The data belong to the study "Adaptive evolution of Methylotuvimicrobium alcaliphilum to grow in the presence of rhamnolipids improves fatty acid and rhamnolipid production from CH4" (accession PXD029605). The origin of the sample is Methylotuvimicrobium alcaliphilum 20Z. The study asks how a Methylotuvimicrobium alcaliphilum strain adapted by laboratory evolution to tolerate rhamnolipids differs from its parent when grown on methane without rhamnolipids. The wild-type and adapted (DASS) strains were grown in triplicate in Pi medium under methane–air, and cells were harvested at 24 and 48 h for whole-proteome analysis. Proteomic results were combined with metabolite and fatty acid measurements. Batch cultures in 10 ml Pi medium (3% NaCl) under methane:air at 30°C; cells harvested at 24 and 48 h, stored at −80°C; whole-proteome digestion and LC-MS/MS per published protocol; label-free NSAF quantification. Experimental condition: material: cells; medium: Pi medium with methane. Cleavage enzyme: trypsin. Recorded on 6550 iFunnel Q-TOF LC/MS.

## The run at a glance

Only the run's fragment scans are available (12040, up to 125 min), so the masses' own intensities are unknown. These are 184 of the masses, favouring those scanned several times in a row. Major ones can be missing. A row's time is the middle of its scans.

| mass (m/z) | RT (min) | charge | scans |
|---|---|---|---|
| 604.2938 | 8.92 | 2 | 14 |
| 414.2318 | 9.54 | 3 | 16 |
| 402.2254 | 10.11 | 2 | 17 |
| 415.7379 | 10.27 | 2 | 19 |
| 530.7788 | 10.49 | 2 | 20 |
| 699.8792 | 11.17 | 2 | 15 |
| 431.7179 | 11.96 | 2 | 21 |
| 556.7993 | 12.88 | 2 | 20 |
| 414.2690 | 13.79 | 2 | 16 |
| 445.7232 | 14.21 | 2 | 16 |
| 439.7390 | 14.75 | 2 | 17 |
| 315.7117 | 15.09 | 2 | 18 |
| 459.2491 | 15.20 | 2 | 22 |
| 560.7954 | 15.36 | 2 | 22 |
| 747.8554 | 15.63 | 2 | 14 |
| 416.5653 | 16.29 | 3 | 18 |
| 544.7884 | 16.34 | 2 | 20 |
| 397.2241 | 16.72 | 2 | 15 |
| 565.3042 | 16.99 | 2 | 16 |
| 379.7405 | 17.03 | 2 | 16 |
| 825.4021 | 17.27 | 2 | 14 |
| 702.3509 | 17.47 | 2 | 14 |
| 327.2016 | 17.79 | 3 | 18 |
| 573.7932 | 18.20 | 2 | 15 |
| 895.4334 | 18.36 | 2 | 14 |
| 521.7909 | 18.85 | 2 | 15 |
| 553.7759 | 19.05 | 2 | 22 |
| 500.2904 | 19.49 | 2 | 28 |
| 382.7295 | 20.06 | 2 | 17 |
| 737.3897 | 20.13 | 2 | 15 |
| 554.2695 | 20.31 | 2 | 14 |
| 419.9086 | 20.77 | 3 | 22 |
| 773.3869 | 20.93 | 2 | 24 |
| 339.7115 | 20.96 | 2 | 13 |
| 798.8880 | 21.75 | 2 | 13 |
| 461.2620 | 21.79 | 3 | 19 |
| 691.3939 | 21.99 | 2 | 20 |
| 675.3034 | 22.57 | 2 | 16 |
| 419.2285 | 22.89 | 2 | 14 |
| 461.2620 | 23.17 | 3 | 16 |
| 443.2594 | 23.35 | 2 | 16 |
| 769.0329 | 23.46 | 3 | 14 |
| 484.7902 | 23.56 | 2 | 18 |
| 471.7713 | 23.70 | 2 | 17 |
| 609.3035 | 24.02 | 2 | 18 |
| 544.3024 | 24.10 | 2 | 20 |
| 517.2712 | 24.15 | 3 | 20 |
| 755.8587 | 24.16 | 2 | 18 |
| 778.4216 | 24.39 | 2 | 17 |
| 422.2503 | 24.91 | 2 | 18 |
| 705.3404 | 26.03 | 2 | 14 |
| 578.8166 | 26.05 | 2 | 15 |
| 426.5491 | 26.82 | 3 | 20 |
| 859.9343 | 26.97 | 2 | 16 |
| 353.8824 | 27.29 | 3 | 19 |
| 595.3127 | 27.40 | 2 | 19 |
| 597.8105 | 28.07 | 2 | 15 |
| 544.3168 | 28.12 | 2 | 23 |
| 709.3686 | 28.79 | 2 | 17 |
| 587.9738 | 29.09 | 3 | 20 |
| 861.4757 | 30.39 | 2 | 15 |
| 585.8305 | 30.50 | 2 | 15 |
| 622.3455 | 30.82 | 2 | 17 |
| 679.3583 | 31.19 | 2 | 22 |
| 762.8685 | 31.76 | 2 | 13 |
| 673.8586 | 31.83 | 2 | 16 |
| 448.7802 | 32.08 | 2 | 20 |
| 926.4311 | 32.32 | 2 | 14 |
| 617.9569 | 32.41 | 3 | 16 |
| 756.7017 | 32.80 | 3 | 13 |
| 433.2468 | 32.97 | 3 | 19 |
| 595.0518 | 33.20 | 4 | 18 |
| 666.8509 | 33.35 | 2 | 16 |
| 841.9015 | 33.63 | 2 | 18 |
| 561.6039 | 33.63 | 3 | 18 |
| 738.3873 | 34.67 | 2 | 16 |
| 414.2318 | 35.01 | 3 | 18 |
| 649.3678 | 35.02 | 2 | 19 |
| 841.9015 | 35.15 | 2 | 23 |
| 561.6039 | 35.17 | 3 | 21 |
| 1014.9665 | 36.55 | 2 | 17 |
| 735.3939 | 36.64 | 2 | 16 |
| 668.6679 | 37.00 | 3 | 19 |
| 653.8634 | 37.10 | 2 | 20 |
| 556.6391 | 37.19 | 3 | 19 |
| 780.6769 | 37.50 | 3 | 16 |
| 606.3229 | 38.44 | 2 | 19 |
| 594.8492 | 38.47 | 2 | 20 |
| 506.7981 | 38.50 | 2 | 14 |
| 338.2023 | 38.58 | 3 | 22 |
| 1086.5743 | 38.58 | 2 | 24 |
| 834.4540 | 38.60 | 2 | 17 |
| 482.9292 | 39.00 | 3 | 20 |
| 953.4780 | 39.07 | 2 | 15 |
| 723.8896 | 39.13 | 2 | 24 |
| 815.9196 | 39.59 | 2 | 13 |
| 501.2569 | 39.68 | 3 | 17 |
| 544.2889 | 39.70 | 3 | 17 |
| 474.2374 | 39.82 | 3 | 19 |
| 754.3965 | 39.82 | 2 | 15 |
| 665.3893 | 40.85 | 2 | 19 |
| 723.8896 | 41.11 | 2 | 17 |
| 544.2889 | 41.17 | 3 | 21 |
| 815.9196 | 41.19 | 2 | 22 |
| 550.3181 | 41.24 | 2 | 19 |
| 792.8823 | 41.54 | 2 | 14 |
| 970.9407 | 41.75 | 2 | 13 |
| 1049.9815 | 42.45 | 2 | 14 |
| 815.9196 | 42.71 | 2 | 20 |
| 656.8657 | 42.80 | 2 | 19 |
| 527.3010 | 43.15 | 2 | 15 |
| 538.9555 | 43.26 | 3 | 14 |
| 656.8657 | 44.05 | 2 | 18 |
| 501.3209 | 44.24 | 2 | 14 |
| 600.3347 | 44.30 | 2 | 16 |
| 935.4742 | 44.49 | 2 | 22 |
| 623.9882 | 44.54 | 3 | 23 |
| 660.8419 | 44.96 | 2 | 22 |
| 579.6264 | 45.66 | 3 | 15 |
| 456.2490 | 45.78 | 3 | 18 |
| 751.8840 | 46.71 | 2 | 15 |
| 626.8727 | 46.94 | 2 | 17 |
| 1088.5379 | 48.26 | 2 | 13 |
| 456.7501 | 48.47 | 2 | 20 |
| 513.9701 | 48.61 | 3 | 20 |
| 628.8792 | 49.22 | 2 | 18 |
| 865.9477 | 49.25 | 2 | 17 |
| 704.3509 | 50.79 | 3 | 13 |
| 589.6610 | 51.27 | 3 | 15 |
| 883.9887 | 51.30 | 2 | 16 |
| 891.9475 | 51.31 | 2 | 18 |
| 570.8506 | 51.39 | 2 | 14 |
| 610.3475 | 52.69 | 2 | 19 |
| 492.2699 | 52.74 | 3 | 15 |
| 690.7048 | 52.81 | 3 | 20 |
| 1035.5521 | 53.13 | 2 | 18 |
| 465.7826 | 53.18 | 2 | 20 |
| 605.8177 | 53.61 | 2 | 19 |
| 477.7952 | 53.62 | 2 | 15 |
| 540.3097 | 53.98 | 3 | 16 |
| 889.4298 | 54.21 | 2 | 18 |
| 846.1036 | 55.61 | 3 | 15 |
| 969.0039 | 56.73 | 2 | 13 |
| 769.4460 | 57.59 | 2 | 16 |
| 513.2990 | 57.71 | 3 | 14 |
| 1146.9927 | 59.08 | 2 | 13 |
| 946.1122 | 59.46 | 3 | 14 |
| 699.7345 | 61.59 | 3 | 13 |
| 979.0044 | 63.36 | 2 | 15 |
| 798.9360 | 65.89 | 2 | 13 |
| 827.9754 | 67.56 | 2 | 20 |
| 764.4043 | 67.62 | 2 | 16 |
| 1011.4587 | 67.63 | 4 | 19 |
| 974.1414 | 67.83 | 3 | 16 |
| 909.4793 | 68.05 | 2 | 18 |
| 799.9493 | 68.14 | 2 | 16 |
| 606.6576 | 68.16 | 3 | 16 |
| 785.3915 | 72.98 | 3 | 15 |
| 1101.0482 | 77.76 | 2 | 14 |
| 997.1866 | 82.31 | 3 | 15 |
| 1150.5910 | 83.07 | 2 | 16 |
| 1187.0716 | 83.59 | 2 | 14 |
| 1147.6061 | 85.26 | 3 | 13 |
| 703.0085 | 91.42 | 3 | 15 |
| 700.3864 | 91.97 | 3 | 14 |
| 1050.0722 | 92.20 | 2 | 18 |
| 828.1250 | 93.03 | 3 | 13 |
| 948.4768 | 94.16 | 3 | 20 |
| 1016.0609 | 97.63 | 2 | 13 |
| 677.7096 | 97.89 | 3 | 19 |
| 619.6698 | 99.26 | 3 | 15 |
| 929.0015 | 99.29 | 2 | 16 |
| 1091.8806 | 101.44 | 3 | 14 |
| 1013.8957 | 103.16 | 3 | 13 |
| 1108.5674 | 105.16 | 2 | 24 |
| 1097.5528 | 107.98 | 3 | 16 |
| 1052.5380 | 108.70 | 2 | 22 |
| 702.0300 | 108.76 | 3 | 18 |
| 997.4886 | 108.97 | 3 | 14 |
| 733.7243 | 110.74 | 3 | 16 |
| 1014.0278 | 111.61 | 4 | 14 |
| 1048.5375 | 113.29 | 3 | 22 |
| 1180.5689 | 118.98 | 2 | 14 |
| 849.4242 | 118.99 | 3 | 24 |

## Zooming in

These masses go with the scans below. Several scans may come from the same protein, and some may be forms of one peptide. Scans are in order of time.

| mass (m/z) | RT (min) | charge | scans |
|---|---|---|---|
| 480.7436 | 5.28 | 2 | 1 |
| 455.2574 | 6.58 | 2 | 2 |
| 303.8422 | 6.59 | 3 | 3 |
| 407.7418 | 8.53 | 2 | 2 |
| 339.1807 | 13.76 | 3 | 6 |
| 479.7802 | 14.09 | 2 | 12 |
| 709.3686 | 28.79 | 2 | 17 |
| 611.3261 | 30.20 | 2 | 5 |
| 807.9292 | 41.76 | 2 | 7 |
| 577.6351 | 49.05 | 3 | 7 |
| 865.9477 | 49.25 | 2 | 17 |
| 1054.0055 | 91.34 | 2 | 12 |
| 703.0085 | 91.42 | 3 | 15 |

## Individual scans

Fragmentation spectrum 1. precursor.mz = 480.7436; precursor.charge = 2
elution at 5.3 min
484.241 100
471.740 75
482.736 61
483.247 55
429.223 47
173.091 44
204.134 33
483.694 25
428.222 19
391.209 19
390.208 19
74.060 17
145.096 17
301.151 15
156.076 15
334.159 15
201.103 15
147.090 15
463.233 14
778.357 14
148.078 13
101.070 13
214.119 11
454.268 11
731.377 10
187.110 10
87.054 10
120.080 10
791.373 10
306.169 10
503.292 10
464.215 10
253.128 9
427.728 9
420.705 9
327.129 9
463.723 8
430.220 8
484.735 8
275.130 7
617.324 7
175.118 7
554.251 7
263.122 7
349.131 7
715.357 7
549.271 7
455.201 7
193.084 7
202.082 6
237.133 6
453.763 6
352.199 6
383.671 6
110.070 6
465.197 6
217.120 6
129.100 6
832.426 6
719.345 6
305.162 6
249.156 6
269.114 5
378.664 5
Assignment: QTNNLTNR
Confidence: 0.99
From: EF-hand domain-containing protein (MEALZ_0971, G4T3W6)
Labelled peaks: immonium T 74.060; immonium N 87.054; a(1) 101.070; y(1) 175.118; b(3)-NH3 327.129; y(3) 390.208; precursor-H2O 2+ 471.740; y(4) 503.292; b(5)-NH3 554.251; y(6) 731.377; y(7) 832.426

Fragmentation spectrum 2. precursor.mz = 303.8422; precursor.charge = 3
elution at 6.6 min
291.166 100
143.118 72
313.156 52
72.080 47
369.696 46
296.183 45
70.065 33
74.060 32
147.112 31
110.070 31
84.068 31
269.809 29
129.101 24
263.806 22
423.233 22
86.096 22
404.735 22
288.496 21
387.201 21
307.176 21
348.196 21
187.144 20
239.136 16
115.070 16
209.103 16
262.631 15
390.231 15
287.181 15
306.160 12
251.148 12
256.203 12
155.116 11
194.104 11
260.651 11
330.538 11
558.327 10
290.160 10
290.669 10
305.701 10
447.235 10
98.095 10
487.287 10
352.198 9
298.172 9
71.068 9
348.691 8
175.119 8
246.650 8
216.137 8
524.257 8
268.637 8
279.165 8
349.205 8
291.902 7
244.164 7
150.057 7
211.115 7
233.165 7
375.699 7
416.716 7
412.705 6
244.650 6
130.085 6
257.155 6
Assignment: TIHAPVGSK
Confidence: 0.99
From: Na(+)-translocating NADH-quinone reductase subunit F (nqrF, G4STF8)
Labelled peaks: immonium P 70.065; immonium V 72.080; y(1) 2+ 74.060; immonium L/I 86.096; immonium H 110.070; y(1)-H2O 129.101; y(1)-NH3 130.085; y(1) 147.112; a(2) 187.144; y(2)-H2O 216.137; b(5) 2+ 260.651; y(3) 291.166; precursor-NH3 3+ 298.172; y(7) 2+ 348.196; b(3) 352.198; y(4) 390.231; y(8) 2+ 404.735; b(4) 423.233; y(5) 487.287; y(6) 558.327

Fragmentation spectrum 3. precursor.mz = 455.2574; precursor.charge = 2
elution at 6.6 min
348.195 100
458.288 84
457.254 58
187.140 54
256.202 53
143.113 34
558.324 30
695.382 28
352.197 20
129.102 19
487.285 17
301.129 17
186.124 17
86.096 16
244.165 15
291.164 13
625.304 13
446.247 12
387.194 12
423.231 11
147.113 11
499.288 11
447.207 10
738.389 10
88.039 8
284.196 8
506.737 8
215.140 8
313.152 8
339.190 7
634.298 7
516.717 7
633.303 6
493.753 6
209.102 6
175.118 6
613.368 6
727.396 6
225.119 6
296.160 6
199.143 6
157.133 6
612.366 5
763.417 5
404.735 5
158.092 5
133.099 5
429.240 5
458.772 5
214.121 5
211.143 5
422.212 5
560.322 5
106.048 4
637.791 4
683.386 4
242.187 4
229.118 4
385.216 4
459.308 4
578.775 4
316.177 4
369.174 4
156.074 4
Same neutral mass as scan 2, at another charge and at about the same time. The peaks in common include scan 2's b(3), b(4), y(1), y(3), y(5), y(6), y(7) 2+ and y(8) 2+.
Assignment: TIHAPVGSK
Confidence: 0.99
From: Na(+)-translocating NADH-quinone reductase subunit F (nqrF, G4STF8)
Labelled peaks: immonium L/I 86.096; y(1)-H2O 129.102; y(1) 147.113; b(2) 215.140; y(3) 291.164; y(7)-H2O 2+ 339.190; y(7) 2+ 348.195; b(3) 352.197; y(8) 2+ 404.735; b(4) 423.231; y(5) 487.285; y(6) 558.324; y(7) 695.382; b(8) 763.417

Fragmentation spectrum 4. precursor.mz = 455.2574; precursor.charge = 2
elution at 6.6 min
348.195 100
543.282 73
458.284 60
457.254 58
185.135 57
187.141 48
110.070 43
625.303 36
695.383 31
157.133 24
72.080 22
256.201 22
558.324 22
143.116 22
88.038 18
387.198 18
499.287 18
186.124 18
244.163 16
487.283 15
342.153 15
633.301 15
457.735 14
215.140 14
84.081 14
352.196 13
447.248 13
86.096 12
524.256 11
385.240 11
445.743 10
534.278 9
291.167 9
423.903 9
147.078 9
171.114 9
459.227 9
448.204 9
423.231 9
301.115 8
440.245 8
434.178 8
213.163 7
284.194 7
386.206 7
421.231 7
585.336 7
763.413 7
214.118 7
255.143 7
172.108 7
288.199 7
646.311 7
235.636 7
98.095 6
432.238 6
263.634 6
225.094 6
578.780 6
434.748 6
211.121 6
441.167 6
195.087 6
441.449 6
The same precursor as scan 3 and at about the same time. The peaks in common include that scan's b(3), b(4), b(8), y(3), y(5), y(6), y(7) and y(7) 2+.
Assignment: TIHAPVGSK
Confidence: 0.99
From: Na(+)-translocating NADH-quinone reductase subunit F (nqrF, G4STF8)
Labelled peaks: immonium V 72.080; immonium K-NH3 84.081; immonium L/I 86.096; immonium H 110.070; a(2) 187.141; b(2) 215.140; y(5)-NH3 2+ 235.636; y(3) 291.167; y(7) 2+ 348.195; b(3) 352.196; b(4) 423.231; y(5) 487.283; y(6) 558.324; y(7) 695.383; b(8) 763.413

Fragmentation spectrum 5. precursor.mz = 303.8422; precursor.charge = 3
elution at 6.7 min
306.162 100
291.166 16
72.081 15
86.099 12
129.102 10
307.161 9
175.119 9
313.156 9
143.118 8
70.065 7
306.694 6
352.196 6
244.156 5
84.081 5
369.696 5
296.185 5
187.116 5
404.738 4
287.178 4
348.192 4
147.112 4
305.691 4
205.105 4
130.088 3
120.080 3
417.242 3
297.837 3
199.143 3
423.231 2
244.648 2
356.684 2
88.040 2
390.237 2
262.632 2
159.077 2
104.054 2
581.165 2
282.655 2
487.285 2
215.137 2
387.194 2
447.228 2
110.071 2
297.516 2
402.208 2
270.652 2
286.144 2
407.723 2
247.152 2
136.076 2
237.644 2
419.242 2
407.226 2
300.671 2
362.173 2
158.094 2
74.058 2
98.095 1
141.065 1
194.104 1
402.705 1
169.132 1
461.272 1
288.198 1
The same precursor as scan 2 and at about the same time. Recurring here: that scan's b(4), y(1), y(1) 2+, y(3), y(4), y(5), y(7) 2+ and y(8) 2+.
Assignment: TIHAPVGSK
Confidence: 0.99
From: Na(+)-translocating NADH-quinone reductase subunit F (nqrF, G4STF8)
Labelled peaks: immonium P 70.065; immonium V 72.081; y(1) 2+ 74.058; immonium K-NH3 84.081; immonium L/I 86.099; immonium H 110.071; y(1)-H2O 129.102; y(1)-NH3 130.088; y(1) 147.112; b(2) 215.137; y(3) 291.166; precursor-H2O 3+ 297.837; y(7) 2+ 348.192; b(3) 352.196; y(4) 390.237; y(8) 2+ 404.738; b(4) 423.231; y(5) 487.285

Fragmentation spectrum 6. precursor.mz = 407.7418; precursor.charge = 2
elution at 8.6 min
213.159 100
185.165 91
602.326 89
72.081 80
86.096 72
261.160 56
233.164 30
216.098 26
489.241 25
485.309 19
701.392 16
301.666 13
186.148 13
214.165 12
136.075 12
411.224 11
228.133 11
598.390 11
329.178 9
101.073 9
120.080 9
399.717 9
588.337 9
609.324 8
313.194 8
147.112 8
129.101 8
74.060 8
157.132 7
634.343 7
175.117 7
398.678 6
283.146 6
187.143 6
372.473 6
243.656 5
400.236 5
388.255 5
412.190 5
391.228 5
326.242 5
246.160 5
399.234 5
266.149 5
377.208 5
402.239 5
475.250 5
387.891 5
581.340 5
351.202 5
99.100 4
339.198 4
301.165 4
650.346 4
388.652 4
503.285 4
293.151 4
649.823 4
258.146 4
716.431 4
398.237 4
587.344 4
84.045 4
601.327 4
Assignment: LVINEAR
Confidence: 0.95
From: EF-hand domain-containing protein (MEALZ_0971, G4T3W6)
Labelled peaks: immonium V 72.081; immonium E-H2O 84.045; immonium L/I 86.096; y(1) 175.117; a(2) 185.165; b(2) 213.159; b(2) 13C 214.165; int IN 228.133; y(2) 246.160; y(5)-NH3 2+ 293.151; y(5) 2+ 301.666; b(3) 326.242; y(6) 2+ 351.202; precursor-NH3 2+ 399.234; y(4) 489.241; y(5) 602.326; y(6) 701.392

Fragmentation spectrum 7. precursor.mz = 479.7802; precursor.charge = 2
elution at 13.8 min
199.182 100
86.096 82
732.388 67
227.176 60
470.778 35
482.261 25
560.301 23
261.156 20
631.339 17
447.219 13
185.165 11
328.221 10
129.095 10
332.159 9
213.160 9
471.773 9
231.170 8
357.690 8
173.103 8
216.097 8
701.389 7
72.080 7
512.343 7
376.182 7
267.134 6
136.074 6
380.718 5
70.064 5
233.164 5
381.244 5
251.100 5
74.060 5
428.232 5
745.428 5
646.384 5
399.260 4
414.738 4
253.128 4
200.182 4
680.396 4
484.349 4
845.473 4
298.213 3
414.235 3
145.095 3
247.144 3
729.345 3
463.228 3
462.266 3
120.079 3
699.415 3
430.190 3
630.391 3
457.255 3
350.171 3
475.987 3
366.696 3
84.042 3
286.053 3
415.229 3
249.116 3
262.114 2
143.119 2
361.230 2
Assignment: LLTALADNK
Confidence: 0.99
From: Na(+)-translocating NADH-quinone reductase subunit F (nqrF, G4STF8)
Labelled peaks: immonium T 74.060; immonium L/I 86.096; a(2) 199.182; b(2) 227.176; y(2) 261.156; b(3) 328.221; y(7)-H2O 2+ 357.690; y(7) 2+ 366.696; y(3) 376.182; b(4)-H2O 381.244; b(4) 399.260; y(8)-H2O 2+ 414.235; y(4)-NH3 430.190; y(4) 447.219; precursor-H2O 2+ 470.778; a(5) 484.349; b(5) 512.343; y(5) 560.301; y(6) 631.339; b(7)-H2O 680.396; y(7) 732.388; y(8) 845.473

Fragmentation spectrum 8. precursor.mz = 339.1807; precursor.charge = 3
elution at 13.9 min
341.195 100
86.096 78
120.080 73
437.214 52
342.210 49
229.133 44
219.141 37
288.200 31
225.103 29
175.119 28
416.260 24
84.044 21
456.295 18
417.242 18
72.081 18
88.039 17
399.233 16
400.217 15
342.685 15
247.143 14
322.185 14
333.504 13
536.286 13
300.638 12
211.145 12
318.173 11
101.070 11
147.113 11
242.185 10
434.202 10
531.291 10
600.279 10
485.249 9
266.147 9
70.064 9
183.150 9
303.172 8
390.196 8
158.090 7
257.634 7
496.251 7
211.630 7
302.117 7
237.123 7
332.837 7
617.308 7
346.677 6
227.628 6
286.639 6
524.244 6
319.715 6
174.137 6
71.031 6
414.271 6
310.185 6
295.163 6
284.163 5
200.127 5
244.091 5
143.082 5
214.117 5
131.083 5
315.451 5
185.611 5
Assignment: SHIFDQLR
Confidence: 0.99
From: Na(+)-translocating NADH-quinone reductase subunit F (nqrF, G4STF8)
Labelled peaks: immonium Q-NH3 84.044; immonium L/I 86.096; immonium D 88.039; immonium Q 101.070; immonium F 120.080; y(1)-NH3 158.090; y(1) 175.119; b(2) 225.103; y(4)-NH3 2+ 257.634; y(4) 2+ 266.147; y(2) 288.200; b(5) 2+ 300.638; a(3) 310.185; precursor-NH3 3+ 333.504; y(3)-NH3 399.233; y(3) 416.260; b(4) 485.249; y(4) 531.291; b(5) 600.279

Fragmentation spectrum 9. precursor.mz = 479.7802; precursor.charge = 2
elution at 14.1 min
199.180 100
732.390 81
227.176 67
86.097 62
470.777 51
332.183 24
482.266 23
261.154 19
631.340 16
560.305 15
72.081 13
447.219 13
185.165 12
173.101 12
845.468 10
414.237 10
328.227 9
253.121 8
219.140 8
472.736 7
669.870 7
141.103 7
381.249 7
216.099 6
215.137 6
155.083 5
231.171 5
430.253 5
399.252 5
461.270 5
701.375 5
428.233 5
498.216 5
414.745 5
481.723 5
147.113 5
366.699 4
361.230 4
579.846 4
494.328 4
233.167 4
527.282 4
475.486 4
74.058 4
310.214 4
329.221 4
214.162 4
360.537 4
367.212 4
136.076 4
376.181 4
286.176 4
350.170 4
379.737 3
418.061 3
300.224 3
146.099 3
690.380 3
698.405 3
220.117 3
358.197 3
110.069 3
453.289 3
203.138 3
The same precursor as scan 7 and at about the same time. Shared peaks include that scan's y(2), y(3), y(4), y(5), y(6), y(7), y(7) 2+ and y(8).
Assignment: LLTALADNK
Confidence: 0.99
From: Na(+)-translocating NADH-quinone reductase subunit F (nqrF, G4STF8)
Labelled peaks: immonium L/I 86.097; y(1) 147.113; a(2) 199.180; int LT 215.137; b(2) 227.176; y(2) 261.154; int LTA 286.176; a(3) 300.224; b(3)-H2O 310.214; b(3) 328.227; y(7) 2+ 366.699; y(3) 376.181; b(4)-H2O 381.249; y(8)-H2O 2+ 414.237; y(4) 447.219; precursor-H2O 2+ 470.777; b(5)-H2O 494.328; y(5) 560.305; y(6) 631.340; b(7) 698.405; y(7) 732.390; y(8) 845.468

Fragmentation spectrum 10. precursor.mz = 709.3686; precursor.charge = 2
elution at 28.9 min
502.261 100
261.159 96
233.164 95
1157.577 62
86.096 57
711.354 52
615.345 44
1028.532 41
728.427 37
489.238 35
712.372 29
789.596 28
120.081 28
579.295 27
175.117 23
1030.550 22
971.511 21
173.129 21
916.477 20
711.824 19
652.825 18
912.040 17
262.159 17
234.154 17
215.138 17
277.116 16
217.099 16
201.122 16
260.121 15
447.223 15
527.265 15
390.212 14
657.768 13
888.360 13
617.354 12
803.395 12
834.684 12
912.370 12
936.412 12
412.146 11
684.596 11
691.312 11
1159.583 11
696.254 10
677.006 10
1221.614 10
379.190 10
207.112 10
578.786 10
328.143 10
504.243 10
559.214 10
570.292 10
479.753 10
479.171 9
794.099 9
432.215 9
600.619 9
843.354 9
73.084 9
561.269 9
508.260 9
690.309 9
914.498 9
Assignment: IFEGGGEILPTER
Confidence: 0.99
From: Na(+)-translocating NADH-quinone reductase subunit F (nqrF, G4STF8)
Labelled peaks: immonium L/I 86.096; immonium F 120.081; y(1) 175.117; a(2) 233.164; b(2) 261.159; int FE 277.116; b(4) 447.223; y(4) 502.261; b(5) 504.243; b(6) 561.269; y(11)-H2O 2+ 570.292; y(11) 2+ 579.295; y(5) 615.345; y(12) 2+ 652.825; b(7) 690.309; y(6) 728.427; b(8) 803.395; y(8) 914.498; b(9) 916.477; y(9) 971.511; y(10) 1028.532; y(11) 1157.577

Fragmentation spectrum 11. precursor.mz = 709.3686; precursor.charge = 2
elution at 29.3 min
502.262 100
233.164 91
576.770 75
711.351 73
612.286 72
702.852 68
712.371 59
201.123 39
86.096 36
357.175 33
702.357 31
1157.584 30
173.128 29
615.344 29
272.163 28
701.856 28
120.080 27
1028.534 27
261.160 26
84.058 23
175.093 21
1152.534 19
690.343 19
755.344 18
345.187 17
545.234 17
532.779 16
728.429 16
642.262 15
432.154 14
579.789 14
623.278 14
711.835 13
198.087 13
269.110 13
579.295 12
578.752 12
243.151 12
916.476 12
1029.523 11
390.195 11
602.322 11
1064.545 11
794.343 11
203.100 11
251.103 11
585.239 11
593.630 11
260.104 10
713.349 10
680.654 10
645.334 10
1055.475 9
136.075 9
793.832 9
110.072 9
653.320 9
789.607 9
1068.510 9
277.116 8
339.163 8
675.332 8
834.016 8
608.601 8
The same precursor as scan 10 and at about the same time. Shared peaks include that scan's b(2), b(9), y(4), y(5), y(6), y(10), y(11) and y(11) 2+.
Assignment: IFEGGGEILPTER
Confidence: 0.90
From: Na(+)-translocating NADH-quinone reductase subunit F (nqrF, G4STF8)
Labelled peaks: immonium L/I 86.096; immonium F 120.080; a(2) 233.164; b(2)-H2O 243.151; b(2) 261.160; int GGEI 357.175; y(4) 502.262; y(11) 2+ 579.295; y(5) 615.344; y(6) 728.429; b(9) 916.476; y(10) 1028.534; y(11) 1157.584

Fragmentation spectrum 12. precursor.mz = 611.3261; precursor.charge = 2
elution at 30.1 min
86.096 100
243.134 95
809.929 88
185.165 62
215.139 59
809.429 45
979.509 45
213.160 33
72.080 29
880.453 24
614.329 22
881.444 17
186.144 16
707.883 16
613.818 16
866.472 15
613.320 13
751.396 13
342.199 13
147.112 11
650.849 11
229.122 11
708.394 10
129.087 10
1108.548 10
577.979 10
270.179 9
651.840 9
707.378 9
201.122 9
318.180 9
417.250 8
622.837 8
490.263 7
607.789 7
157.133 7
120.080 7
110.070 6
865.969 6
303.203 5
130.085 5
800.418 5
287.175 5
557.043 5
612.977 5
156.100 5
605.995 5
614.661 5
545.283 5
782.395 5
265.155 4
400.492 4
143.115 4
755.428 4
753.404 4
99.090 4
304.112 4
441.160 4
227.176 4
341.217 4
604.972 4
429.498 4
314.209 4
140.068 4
Assignment: IEVEDSVFGVK
Confidence: 0.90
From: Na(+)-translocating NADH-quinone reductase subunit F (nqrF, G4STF8)
Labelled peaks: immonium V 72.080; immonium L/I 86.096; immonium F 120.080; y(1)-NH3 130.085; y(1) 147.112; a(2) 215.139; b(2) 243.134; y(3) 303.203; a(3) 314.209; b(3) 342.199; y(9) 2+ 490.263; y(7) 751.396; y(9) 979.509; y(10) 1108.548

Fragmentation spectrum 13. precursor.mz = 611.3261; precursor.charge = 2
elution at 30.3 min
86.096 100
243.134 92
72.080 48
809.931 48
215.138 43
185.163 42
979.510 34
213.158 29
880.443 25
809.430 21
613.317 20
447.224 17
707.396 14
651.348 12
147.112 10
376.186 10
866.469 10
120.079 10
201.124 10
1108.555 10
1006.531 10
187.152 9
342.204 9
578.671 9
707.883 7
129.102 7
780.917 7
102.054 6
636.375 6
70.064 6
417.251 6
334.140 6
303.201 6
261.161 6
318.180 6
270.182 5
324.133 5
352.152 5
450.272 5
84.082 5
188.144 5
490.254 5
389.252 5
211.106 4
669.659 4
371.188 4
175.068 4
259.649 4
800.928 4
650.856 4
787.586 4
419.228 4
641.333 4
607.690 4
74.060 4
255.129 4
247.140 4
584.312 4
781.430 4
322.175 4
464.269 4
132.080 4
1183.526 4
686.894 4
Same precursor as scan 12 and at about the same time. The peaks in common include that scan's b(2), b(3), y(1), y(3), y(9), y(9) 2+ and y(10).
Assignment: IEVEDSVFGVK
Confidence: 0.90
From: Na(+)-translocating NADH-quinone reductase subunit F (nqrF, G4STF8)
Labelled peaks: immonium V 72.080; immonium K-NH3 84.082; immonium L/I 86.096; immonium E 102.054; immonium F 120.079; y(1)-H2O 129.102; y(1) 147.112; a(2) 215.138; b(2) 243.134; y(3) 303.201; b(3) 342.204; y(4) 450.272; y(9) 2+ 490.254; y(6) 636.375; y(8) 880.443; y(9) 979.510; y(10) 1108.555

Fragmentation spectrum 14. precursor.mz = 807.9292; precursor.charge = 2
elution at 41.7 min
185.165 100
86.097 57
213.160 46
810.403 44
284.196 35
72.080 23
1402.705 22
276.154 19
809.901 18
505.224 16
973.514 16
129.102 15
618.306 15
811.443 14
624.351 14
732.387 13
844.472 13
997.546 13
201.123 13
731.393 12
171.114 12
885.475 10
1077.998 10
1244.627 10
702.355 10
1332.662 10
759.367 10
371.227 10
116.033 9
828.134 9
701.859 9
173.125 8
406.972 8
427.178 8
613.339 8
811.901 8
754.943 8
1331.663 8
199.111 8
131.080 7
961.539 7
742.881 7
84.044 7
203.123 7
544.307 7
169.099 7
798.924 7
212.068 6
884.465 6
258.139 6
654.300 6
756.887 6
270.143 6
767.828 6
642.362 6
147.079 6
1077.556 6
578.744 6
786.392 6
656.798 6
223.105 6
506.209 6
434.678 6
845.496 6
Assignment: LVASGDVEILINDEK
Confidence: 0.99
From: Na(+)-translocating NADH-quinone reductase subunit F (nqrF, G4STF8)
Labelled peaks: immonium V 72.080; immonium E-H2O 84.044; immonium L/I 86.097; y(1)-H2O 129.102; a(2) 185.165; b(2) 213.160; y(2)-H2O 258.139; y(2) 276.154; b(3) 284.196; b(4) 371.227; y(4) 505.224; y(5) 618.306; y(13) 2+ 701.859; y(13) 2+ 13C 702.355; y(6) 731.393; y(14)-NH3 2+ 742.881; precursor-H2O 2+ 798.924; y(7) 844.472; b(9) 884.465; y(8) 973.514; b(10) 997.546; y(11) 1244.627; y(12) 1331.663; y(12) 13C 1332.662; y(13) 1402.705

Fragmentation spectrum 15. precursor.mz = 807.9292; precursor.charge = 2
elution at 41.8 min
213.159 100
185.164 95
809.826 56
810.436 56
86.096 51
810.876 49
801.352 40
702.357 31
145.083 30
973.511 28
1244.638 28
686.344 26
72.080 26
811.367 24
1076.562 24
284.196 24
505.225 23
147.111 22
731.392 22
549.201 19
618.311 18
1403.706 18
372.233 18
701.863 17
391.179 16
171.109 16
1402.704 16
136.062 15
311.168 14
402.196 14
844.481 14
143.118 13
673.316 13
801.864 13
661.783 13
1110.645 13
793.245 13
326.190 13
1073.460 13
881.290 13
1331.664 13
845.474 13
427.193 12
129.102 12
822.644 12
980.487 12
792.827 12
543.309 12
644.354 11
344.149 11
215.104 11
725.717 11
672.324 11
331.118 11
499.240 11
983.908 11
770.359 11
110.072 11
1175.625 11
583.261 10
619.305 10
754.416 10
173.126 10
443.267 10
Same precursor as scan 14 and at about the same time. Recurring here: that scan's y(5), y(6), y(7), y(8), y(11), y(12), y(13) and y(13) 2+.
Assignment: LVASGDVEILINDEK
Confidence: 0.99
From: Na(+)-translocating NADH-quinone reductase subunit F (nqrF, G4STF8)
Labelled peaks: immonium V 72.080; immonium L/I 86.096; y(1)-H2O 129.102; y(1) 147.111; a(2) 185.164; b(2) 213.159; b(3) 284.196; y(3) 391.179; y(4) 505.225; y(5) 618.311; y(13) 2+ 701.863; y(6) 731.392; y(7) 844.481; y(8) 973.511; b(11) 1110.645; y(11) 1244.638; y(12) 1331.664; y(13) 1402.704; y(13) 13C 1403.706

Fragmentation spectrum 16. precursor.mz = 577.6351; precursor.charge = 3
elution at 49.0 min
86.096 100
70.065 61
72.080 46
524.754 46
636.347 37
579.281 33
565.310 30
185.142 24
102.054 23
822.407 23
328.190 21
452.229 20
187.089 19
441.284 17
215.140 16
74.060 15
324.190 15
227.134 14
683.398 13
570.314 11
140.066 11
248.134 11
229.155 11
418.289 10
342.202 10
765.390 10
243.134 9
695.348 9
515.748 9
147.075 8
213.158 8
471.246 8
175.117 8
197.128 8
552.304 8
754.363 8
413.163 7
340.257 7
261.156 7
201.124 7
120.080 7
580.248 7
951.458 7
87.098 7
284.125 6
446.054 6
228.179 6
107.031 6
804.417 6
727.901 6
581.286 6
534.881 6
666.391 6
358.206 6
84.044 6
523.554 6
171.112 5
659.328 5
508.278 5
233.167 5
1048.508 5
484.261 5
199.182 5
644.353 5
Assignment: ELVLDLPEGEAINYR
Confidence: 0.99
From: Na(+)-translocating NADH-quinone reductase subunit F (nqrF, G4STF8)
Labelled peaks: immonium P 70.065; immonium V 72.080; immonium E-H2O 84.044; immonium L/I 86.096; immonium L/I 13C 87.098; a(1) 102.054; y(1) 175.117; int LV 213.158; a(2) 215.140; b(2) 243.134; int PEG 284.125; b(3)-H2O 324.190; b(3) 342.202; y(3) 452.229; y(9)-H2O 2+ 515.748; y(9) 2+ 524.754; b(5)-H2O 552.304; y(4) 565.310; b(5) 570.314; y(5) 636.347; b(6) 683.398; y(12) 2+ 695.348; y(6) 765.390; y(7) 822.407; y(8) 951.458; y(9) 1048.508

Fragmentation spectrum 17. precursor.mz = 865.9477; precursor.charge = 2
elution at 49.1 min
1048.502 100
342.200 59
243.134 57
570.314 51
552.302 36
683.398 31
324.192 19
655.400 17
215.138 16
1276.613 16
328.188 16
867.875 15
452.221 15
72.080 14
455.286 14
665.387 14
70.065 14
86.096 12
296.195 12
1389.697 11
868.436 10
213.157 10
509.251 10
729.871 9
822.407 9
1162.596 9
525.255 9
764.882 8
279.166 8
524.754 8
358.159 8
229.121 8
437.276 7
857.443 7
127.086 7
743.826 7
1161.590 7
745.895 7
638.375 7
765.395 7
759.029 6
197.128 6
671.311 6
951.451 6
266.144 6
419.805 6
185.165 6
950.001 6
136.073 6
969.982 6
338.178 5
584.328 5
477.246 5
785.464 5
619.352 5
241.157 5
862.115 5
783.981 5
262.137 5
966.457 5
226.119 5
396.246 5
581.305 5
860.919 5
The same neutral mass as scan 16, in a different charge state and at about the same time. The peaks in common include that scan's b(5), b(6), y(3), y(6), y(7), y(8), y(9) and y(9) 2+.
Assignment: ELVLDLPEGEAINYR
Confidence: 0.99
From: Na(+)-translocating NADH-quinone reductase subunit F (nqrF, G4STF8)
Labelled peaks: immonium P 70.065; immonium V 72.080; immonium L/I 86.096; immonium Y 136.073; a(2) 215.138; b(2) 243.134; b(3)-H2O 324.192; int VLD 328.188; y(2) 338.178; b(3) 342.200; b(4)-H2O 437.276; y(3) 452.221; b(4) 455.286; y(9) 2+ 524.754; y(9) 2+ 13C 525.255; b(5)-H2O 552.302; b(5) 570.314; y(10) 2+ 581.305; a(6) 655.400; b(6)-H2O 665.387; b(6) 683.398; y(6) 765.395; y(7) 822.407; precursor-NH3 2+ 857.443; y(8) 951.451; y(9) 1048.502; y(10) 1161.590; y(10) 13C 1162.596; y(11) 1276.613; y(12) 1389.697

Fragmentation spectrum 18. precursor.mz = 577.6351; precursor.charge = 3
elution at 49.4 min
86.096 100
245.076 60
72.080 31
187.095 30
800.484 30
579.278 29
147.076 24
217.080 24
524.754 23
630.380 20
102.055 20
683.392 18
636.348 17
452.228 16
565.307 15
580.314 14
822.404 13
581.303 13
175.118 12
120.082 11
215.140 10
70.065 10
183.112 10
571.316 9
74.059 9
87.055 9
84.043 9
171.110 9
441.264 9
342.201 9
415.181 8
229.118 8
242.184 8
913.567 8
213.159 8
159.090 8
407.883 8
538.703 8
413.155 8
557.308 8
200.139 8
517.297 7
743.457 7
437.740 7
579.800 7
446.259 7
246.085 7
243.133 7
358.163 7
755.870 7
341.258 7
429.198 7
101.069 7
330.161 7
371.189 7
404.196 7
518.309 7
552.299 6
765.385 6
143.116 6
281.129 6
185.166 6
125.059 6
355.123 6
The same precursor as scan 16 and at about the same time. Shared peaks include scan 16's b(6), y(1), y(3), y(4), y(5), y(6), y(7) and y(9) 2+.
Assignment: ELVLDLPEGEAINYR
Confidence: 0.99
From: Na(+)-translocating NADH-quinone reductase subunit F (nqrF, G4STF8)
Labelled peaks: immonium P 70.065; immonium V 72.080; immonium E-H2O 84.043; immonium L/I 86.096; immonium N 87.055; a(1) 102.055; y(1) 175.118; a(2) 215.140; b(2) 243.133; b(3) 342.201; int GEAI 371.189; y(3) 452.228; y(9) 2+ 524.754; b(5)-H2O 552.299; y(4) 565.307; y(10) 2+ 581.303; y(5) 636.348; b(6) 683.392; y(6) 765.385; y(7) 822.404

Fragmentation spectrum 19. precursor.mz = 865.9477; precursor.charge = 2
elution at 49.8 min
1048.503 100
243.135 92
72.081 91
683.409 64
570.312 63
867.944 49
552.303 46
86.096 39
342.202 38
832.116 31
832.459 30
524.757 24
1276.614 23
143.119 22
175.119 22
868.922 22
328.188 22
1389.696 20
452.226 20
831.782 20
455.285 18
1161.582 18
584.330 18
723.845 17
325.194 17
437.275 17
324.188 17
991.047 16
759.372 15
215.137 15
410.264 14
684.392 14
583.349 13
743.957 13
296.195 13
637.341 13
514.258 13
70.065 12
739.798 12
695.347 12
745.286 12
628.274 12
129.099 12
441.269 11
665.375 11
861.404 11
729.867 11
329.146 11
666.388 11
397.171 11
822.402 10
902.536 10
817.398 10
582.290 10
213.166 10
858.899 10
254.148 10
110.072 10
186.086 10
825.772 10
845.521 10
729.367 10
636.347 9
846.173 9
Same precursor as scan 17. Recurring here: scan 17's b(6), y(3), y(7), y(9), y(9) 2+, y(10), y(11) and y(12).
Assignment: ELVLDLPEGEAINYR
Confidence: 0.99
From: Na(+)-translocating NADH-quinone reductase subunit F (nqrF, G4STF8)
Labelled peaks: immonium P 70.065; immonium V 72.081; immonium L/I 86.096; y(1) 175.119; a(2) 215.137; b(2) 243.135; b(3)-H2O 324.188; int VLD 328.188; b(3) 342.202; b(4)-H2O 437.275; int LVLD 441.269; y(3) 452.226; b(4) 455.285; y(9) 2+ 524.757; b(5)-H2O 552.303; b(5) 570.312; y(5) 636.347; b(6)-H2O 665.375; b(6) 683.409; y(12) 2+ 695.347; y(7) 822.402; y(9) 1048.503; y(10) 1161.582; y(11) 1276.614; y(12) 1389.696

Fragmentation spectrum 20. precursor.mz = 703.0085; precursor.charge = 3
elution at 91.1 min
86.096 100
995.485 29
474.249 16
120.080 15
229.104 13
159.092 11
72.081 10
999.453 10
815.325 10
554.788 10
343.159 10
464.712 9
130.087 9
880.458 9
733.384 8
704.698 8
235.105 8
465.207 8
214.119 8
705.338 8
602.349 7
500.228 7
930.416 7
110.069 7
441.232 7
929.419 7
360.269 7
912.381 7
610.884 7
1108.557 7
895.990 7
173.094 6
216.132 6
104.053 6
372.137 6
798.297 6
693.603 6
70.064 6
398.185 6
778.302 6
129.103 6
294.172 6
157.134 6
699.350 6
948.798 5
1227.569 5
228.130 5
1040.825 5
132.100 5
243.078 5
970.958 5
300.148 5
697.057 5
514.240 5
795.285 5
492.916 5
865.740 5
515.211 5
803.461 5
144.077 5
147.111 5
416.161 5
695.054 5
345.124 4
Assignment: WNNVDADLAIDFMQDVLK
Confidence: 0.90
From: EF-hand domain-containing protein (MEALZ_0971, G4T3W6)
Labelled peaks: immonium V 72.081; immonium L/I 86.096; immonium M 104.053; immonium F 120.080; y(1)-H2O 129.103; y(1)-NH3 130.087; y(1) 147.111; immonium W 159.092; int NV 214.119; int QDV 343.159; b(4) 514.240; y(9) 2+ 554.788; y(5) 602.349; y(6) 733.384; b(7)-NH3 798.297; b(7) 815.325; y(7) 880.458; y(8) 995.485; b(9) 999.453; y(9) 1108.557; b(11) 1227.569

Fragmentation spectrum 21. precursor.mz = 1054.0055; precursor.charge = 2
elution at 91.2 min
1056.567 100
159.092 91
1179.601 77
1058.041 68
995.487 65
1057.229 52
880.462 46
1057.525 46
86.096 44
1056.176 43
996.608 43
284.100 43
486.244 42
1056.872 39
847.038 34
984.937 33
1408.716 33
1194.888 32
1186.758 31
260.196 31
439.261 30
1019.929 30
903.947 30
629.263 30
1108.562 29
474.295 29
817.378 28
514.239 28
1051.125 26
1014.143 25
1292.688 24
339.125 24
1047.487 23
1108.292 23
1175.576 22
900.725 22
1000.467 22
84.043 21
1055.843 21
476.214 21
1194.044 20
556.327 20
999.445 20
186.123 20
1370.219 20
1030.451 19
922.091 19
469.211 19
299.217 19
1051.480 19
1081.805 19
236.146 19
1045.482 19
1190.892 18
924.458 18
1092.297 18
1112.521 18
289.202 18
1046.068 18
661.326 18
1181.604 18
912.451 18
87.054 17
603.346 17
The same neutral mass as scan 20, at another charge and at about the same time. Shared peaks include scan 20's b(4), b(9), y(7), y(8) and y(9).
Assignment: WNNVDADLAIDFMQDVLK
Confidence: 0.99
From: EF-hand domain-containing protein (MEALZ_0971, G4T3W6)
Labelled peaks: immonium Q-NH3 84.043; immonium L/I 86.096; immonium N 87.054; immonium W 159.092; y(2) 260.196; b(2)-NH3 284.100; y(4) 474.295; a(4) 486.244; b(4) 514.239; b(5) 629.263; y(7) 880.462; y(16) 2+ 903.947; y(8) 995.487; b(9) 999.445; precursor-NH3 2+ 1045.482; y(9) 1108.562; b(10) 1112.521; y(10) 1179.601; y(11) 1292.688

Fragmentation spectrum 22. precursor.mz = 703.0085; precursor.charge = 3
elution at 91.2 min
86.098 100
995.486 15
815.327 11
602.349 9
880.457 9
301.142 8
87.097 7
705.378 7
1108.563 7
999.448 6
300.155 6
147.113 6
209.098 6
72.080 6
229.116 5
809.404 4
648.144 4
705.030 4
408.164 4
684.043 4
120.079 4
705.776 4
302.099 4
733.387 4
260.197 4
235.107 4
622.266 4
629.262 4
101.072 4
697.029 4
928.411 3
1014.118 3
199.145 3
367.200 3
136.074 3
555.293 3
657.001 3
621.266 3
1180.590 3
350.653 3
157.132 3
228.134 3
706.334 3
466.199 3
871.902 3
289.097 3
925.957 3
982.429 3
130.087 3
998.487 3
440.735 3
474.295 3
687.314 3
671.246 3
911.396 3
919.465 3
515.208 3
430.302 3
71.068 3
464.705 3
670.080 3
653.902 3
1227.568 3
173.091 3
The same precursor as scan 20 and at about the same time. Shared peaks include that scan's b(9), b(11), y(1), y(5), y(6), y(7), y(8) and y(9).
Assignment: WNNVDADLAIDFMQDVLK
Confidence: 0.99
From: EF-hand domain-containing protein (MEALZ_0971, G4T3W6)
Labelled peaks: immonium V 72.080; immonium L/I 86.098; immonium Q 101.072; immonium F 120.079; y(1)-NH3 130.087; y(1) 147.113; int DL 229.116; y(2) 260.197; int ADL 300.155; int DAD 302.099; y(6) 2+ 367.200; y(7) 2+ 440.735; y(4) 474.295; y(5) 602.349; b(5) 629.262; y(6) 733.387; b(7) 815.327; y(7) 880.457; b(8)-NH3 911.396; b(8) 928.411; b(9)-NH3 982.429; y(8) 995.486; b(9) 999.448; y(9) 1108.563; b(11) 1227.568

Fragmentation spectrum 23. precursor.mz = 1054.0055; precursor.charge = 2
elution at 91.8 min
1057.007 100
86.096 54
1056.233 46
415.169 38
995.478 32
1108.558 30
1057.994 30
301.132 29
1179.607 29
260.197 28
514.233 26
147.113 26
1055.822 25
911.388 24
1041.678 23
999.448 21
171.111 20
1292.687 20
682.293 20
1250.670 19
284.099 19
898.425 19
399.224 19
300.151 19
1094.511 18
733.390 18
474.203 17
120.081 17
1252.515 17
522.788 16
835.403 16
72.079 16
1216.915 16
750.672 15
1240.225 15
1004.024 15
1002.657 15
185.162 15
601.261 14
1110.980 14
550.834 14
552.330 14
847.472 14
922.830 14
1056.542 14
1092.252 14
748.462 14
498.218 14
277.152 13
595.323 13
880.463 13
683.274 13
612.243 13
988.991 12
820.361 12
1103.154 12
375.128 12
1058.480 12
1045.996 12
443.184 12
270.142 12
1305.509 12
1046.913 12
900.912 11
The same precursor as scan 21. The peaks in common include that scan's b(4), b(9), y(2), y(7), y(8), y(9), y(10) and y(11).
Assignment: WNNVDADLAIDFMQDVLK
Confidence: 0.99
From: EF-hand domain-containing protein (MEALZ_0971, G4T3W6)
Labelled peaks: immonium V 72.079; immonium L/I 86.096; immonium F 120.081; y(1) 147.113; y(2) 260.197; b(2)-NH3 284.099; b(2) 301.132; b(3) 415.169; int NNVD 443.184; int MQDV 474.203; b(4) 514.233; b(5)-NH3 612.243; b(6)-H2O 682.293; b(6)-NH3 683.274; y(6) 733.390; y(7) 880.463; b(8)-NH3 911.388; y(8) 995.478; b(9) 999.448; b(10)-H2O 1094.511; y(9) 1108.558; y(10) 1179.607; y(11) 1292.687

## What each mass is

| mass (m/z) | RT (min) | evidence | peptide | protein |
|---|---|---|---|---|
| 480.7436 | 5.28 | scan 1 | QTNNLTNR | EF-hand domain-containing protein (G4T3W6) |
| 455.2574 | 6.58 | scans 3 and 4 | TIHAPVGSK | nqrF |
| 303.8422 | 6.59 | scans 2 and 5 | TIHAPVGSK | nqrF |
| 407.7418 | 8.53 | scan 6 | LVINEAR | EF-hand domain-containing protein (G4T3W6) |
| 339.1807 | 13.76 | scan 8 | SHIFDQLR | nqrF |
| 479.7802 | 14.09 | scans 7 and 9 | LLTALADNK | nqrF |
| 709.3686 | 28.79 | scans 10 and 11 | IFEGGGEILPTER | nqrF |
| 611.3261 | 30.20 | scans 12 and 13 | IEVEDSVFGVK | nqrF |
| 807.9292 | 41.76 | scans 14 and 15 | LVASGDVEILINDEK | nqrF |
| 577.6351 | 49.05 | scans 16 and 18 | ELVLDLPEGEAINYR | nqrF |
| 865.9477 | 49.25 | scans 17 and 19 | ELVLDLPEGEAINYR | nqrF |
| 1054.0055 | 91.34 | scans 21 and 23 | WNNVDADLAIDFMQDVLK | EF-hand domain-containing protein (G4T3W6) |
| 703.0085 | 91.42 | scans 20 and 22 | WNNVDADLAIDFMQDVLK | EF-hand domain-containing protein (G4T3W6) |

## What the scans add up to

- Scans 1, 6, 20, 21, 22 and 23: 3 peptides of EF-hand domain-containing protein (MEALZ_0971, G4T3W6). These scans cover residues 27-34, 137-154 and 342-348 of its 2181 residues.
- Scans 2, 3, 4, 5, 7, 8, 9, 10, 11, 12, 13, 14, 15, 16, 17, 18 and 19: 7 peptides of Na(+)-translocating NADH-quinone reductase subunit F (nqrF, G4STF8). These scans cover residues 29-61, 81-93, 119-129, 147-161 and 288-295 of its 406 residues.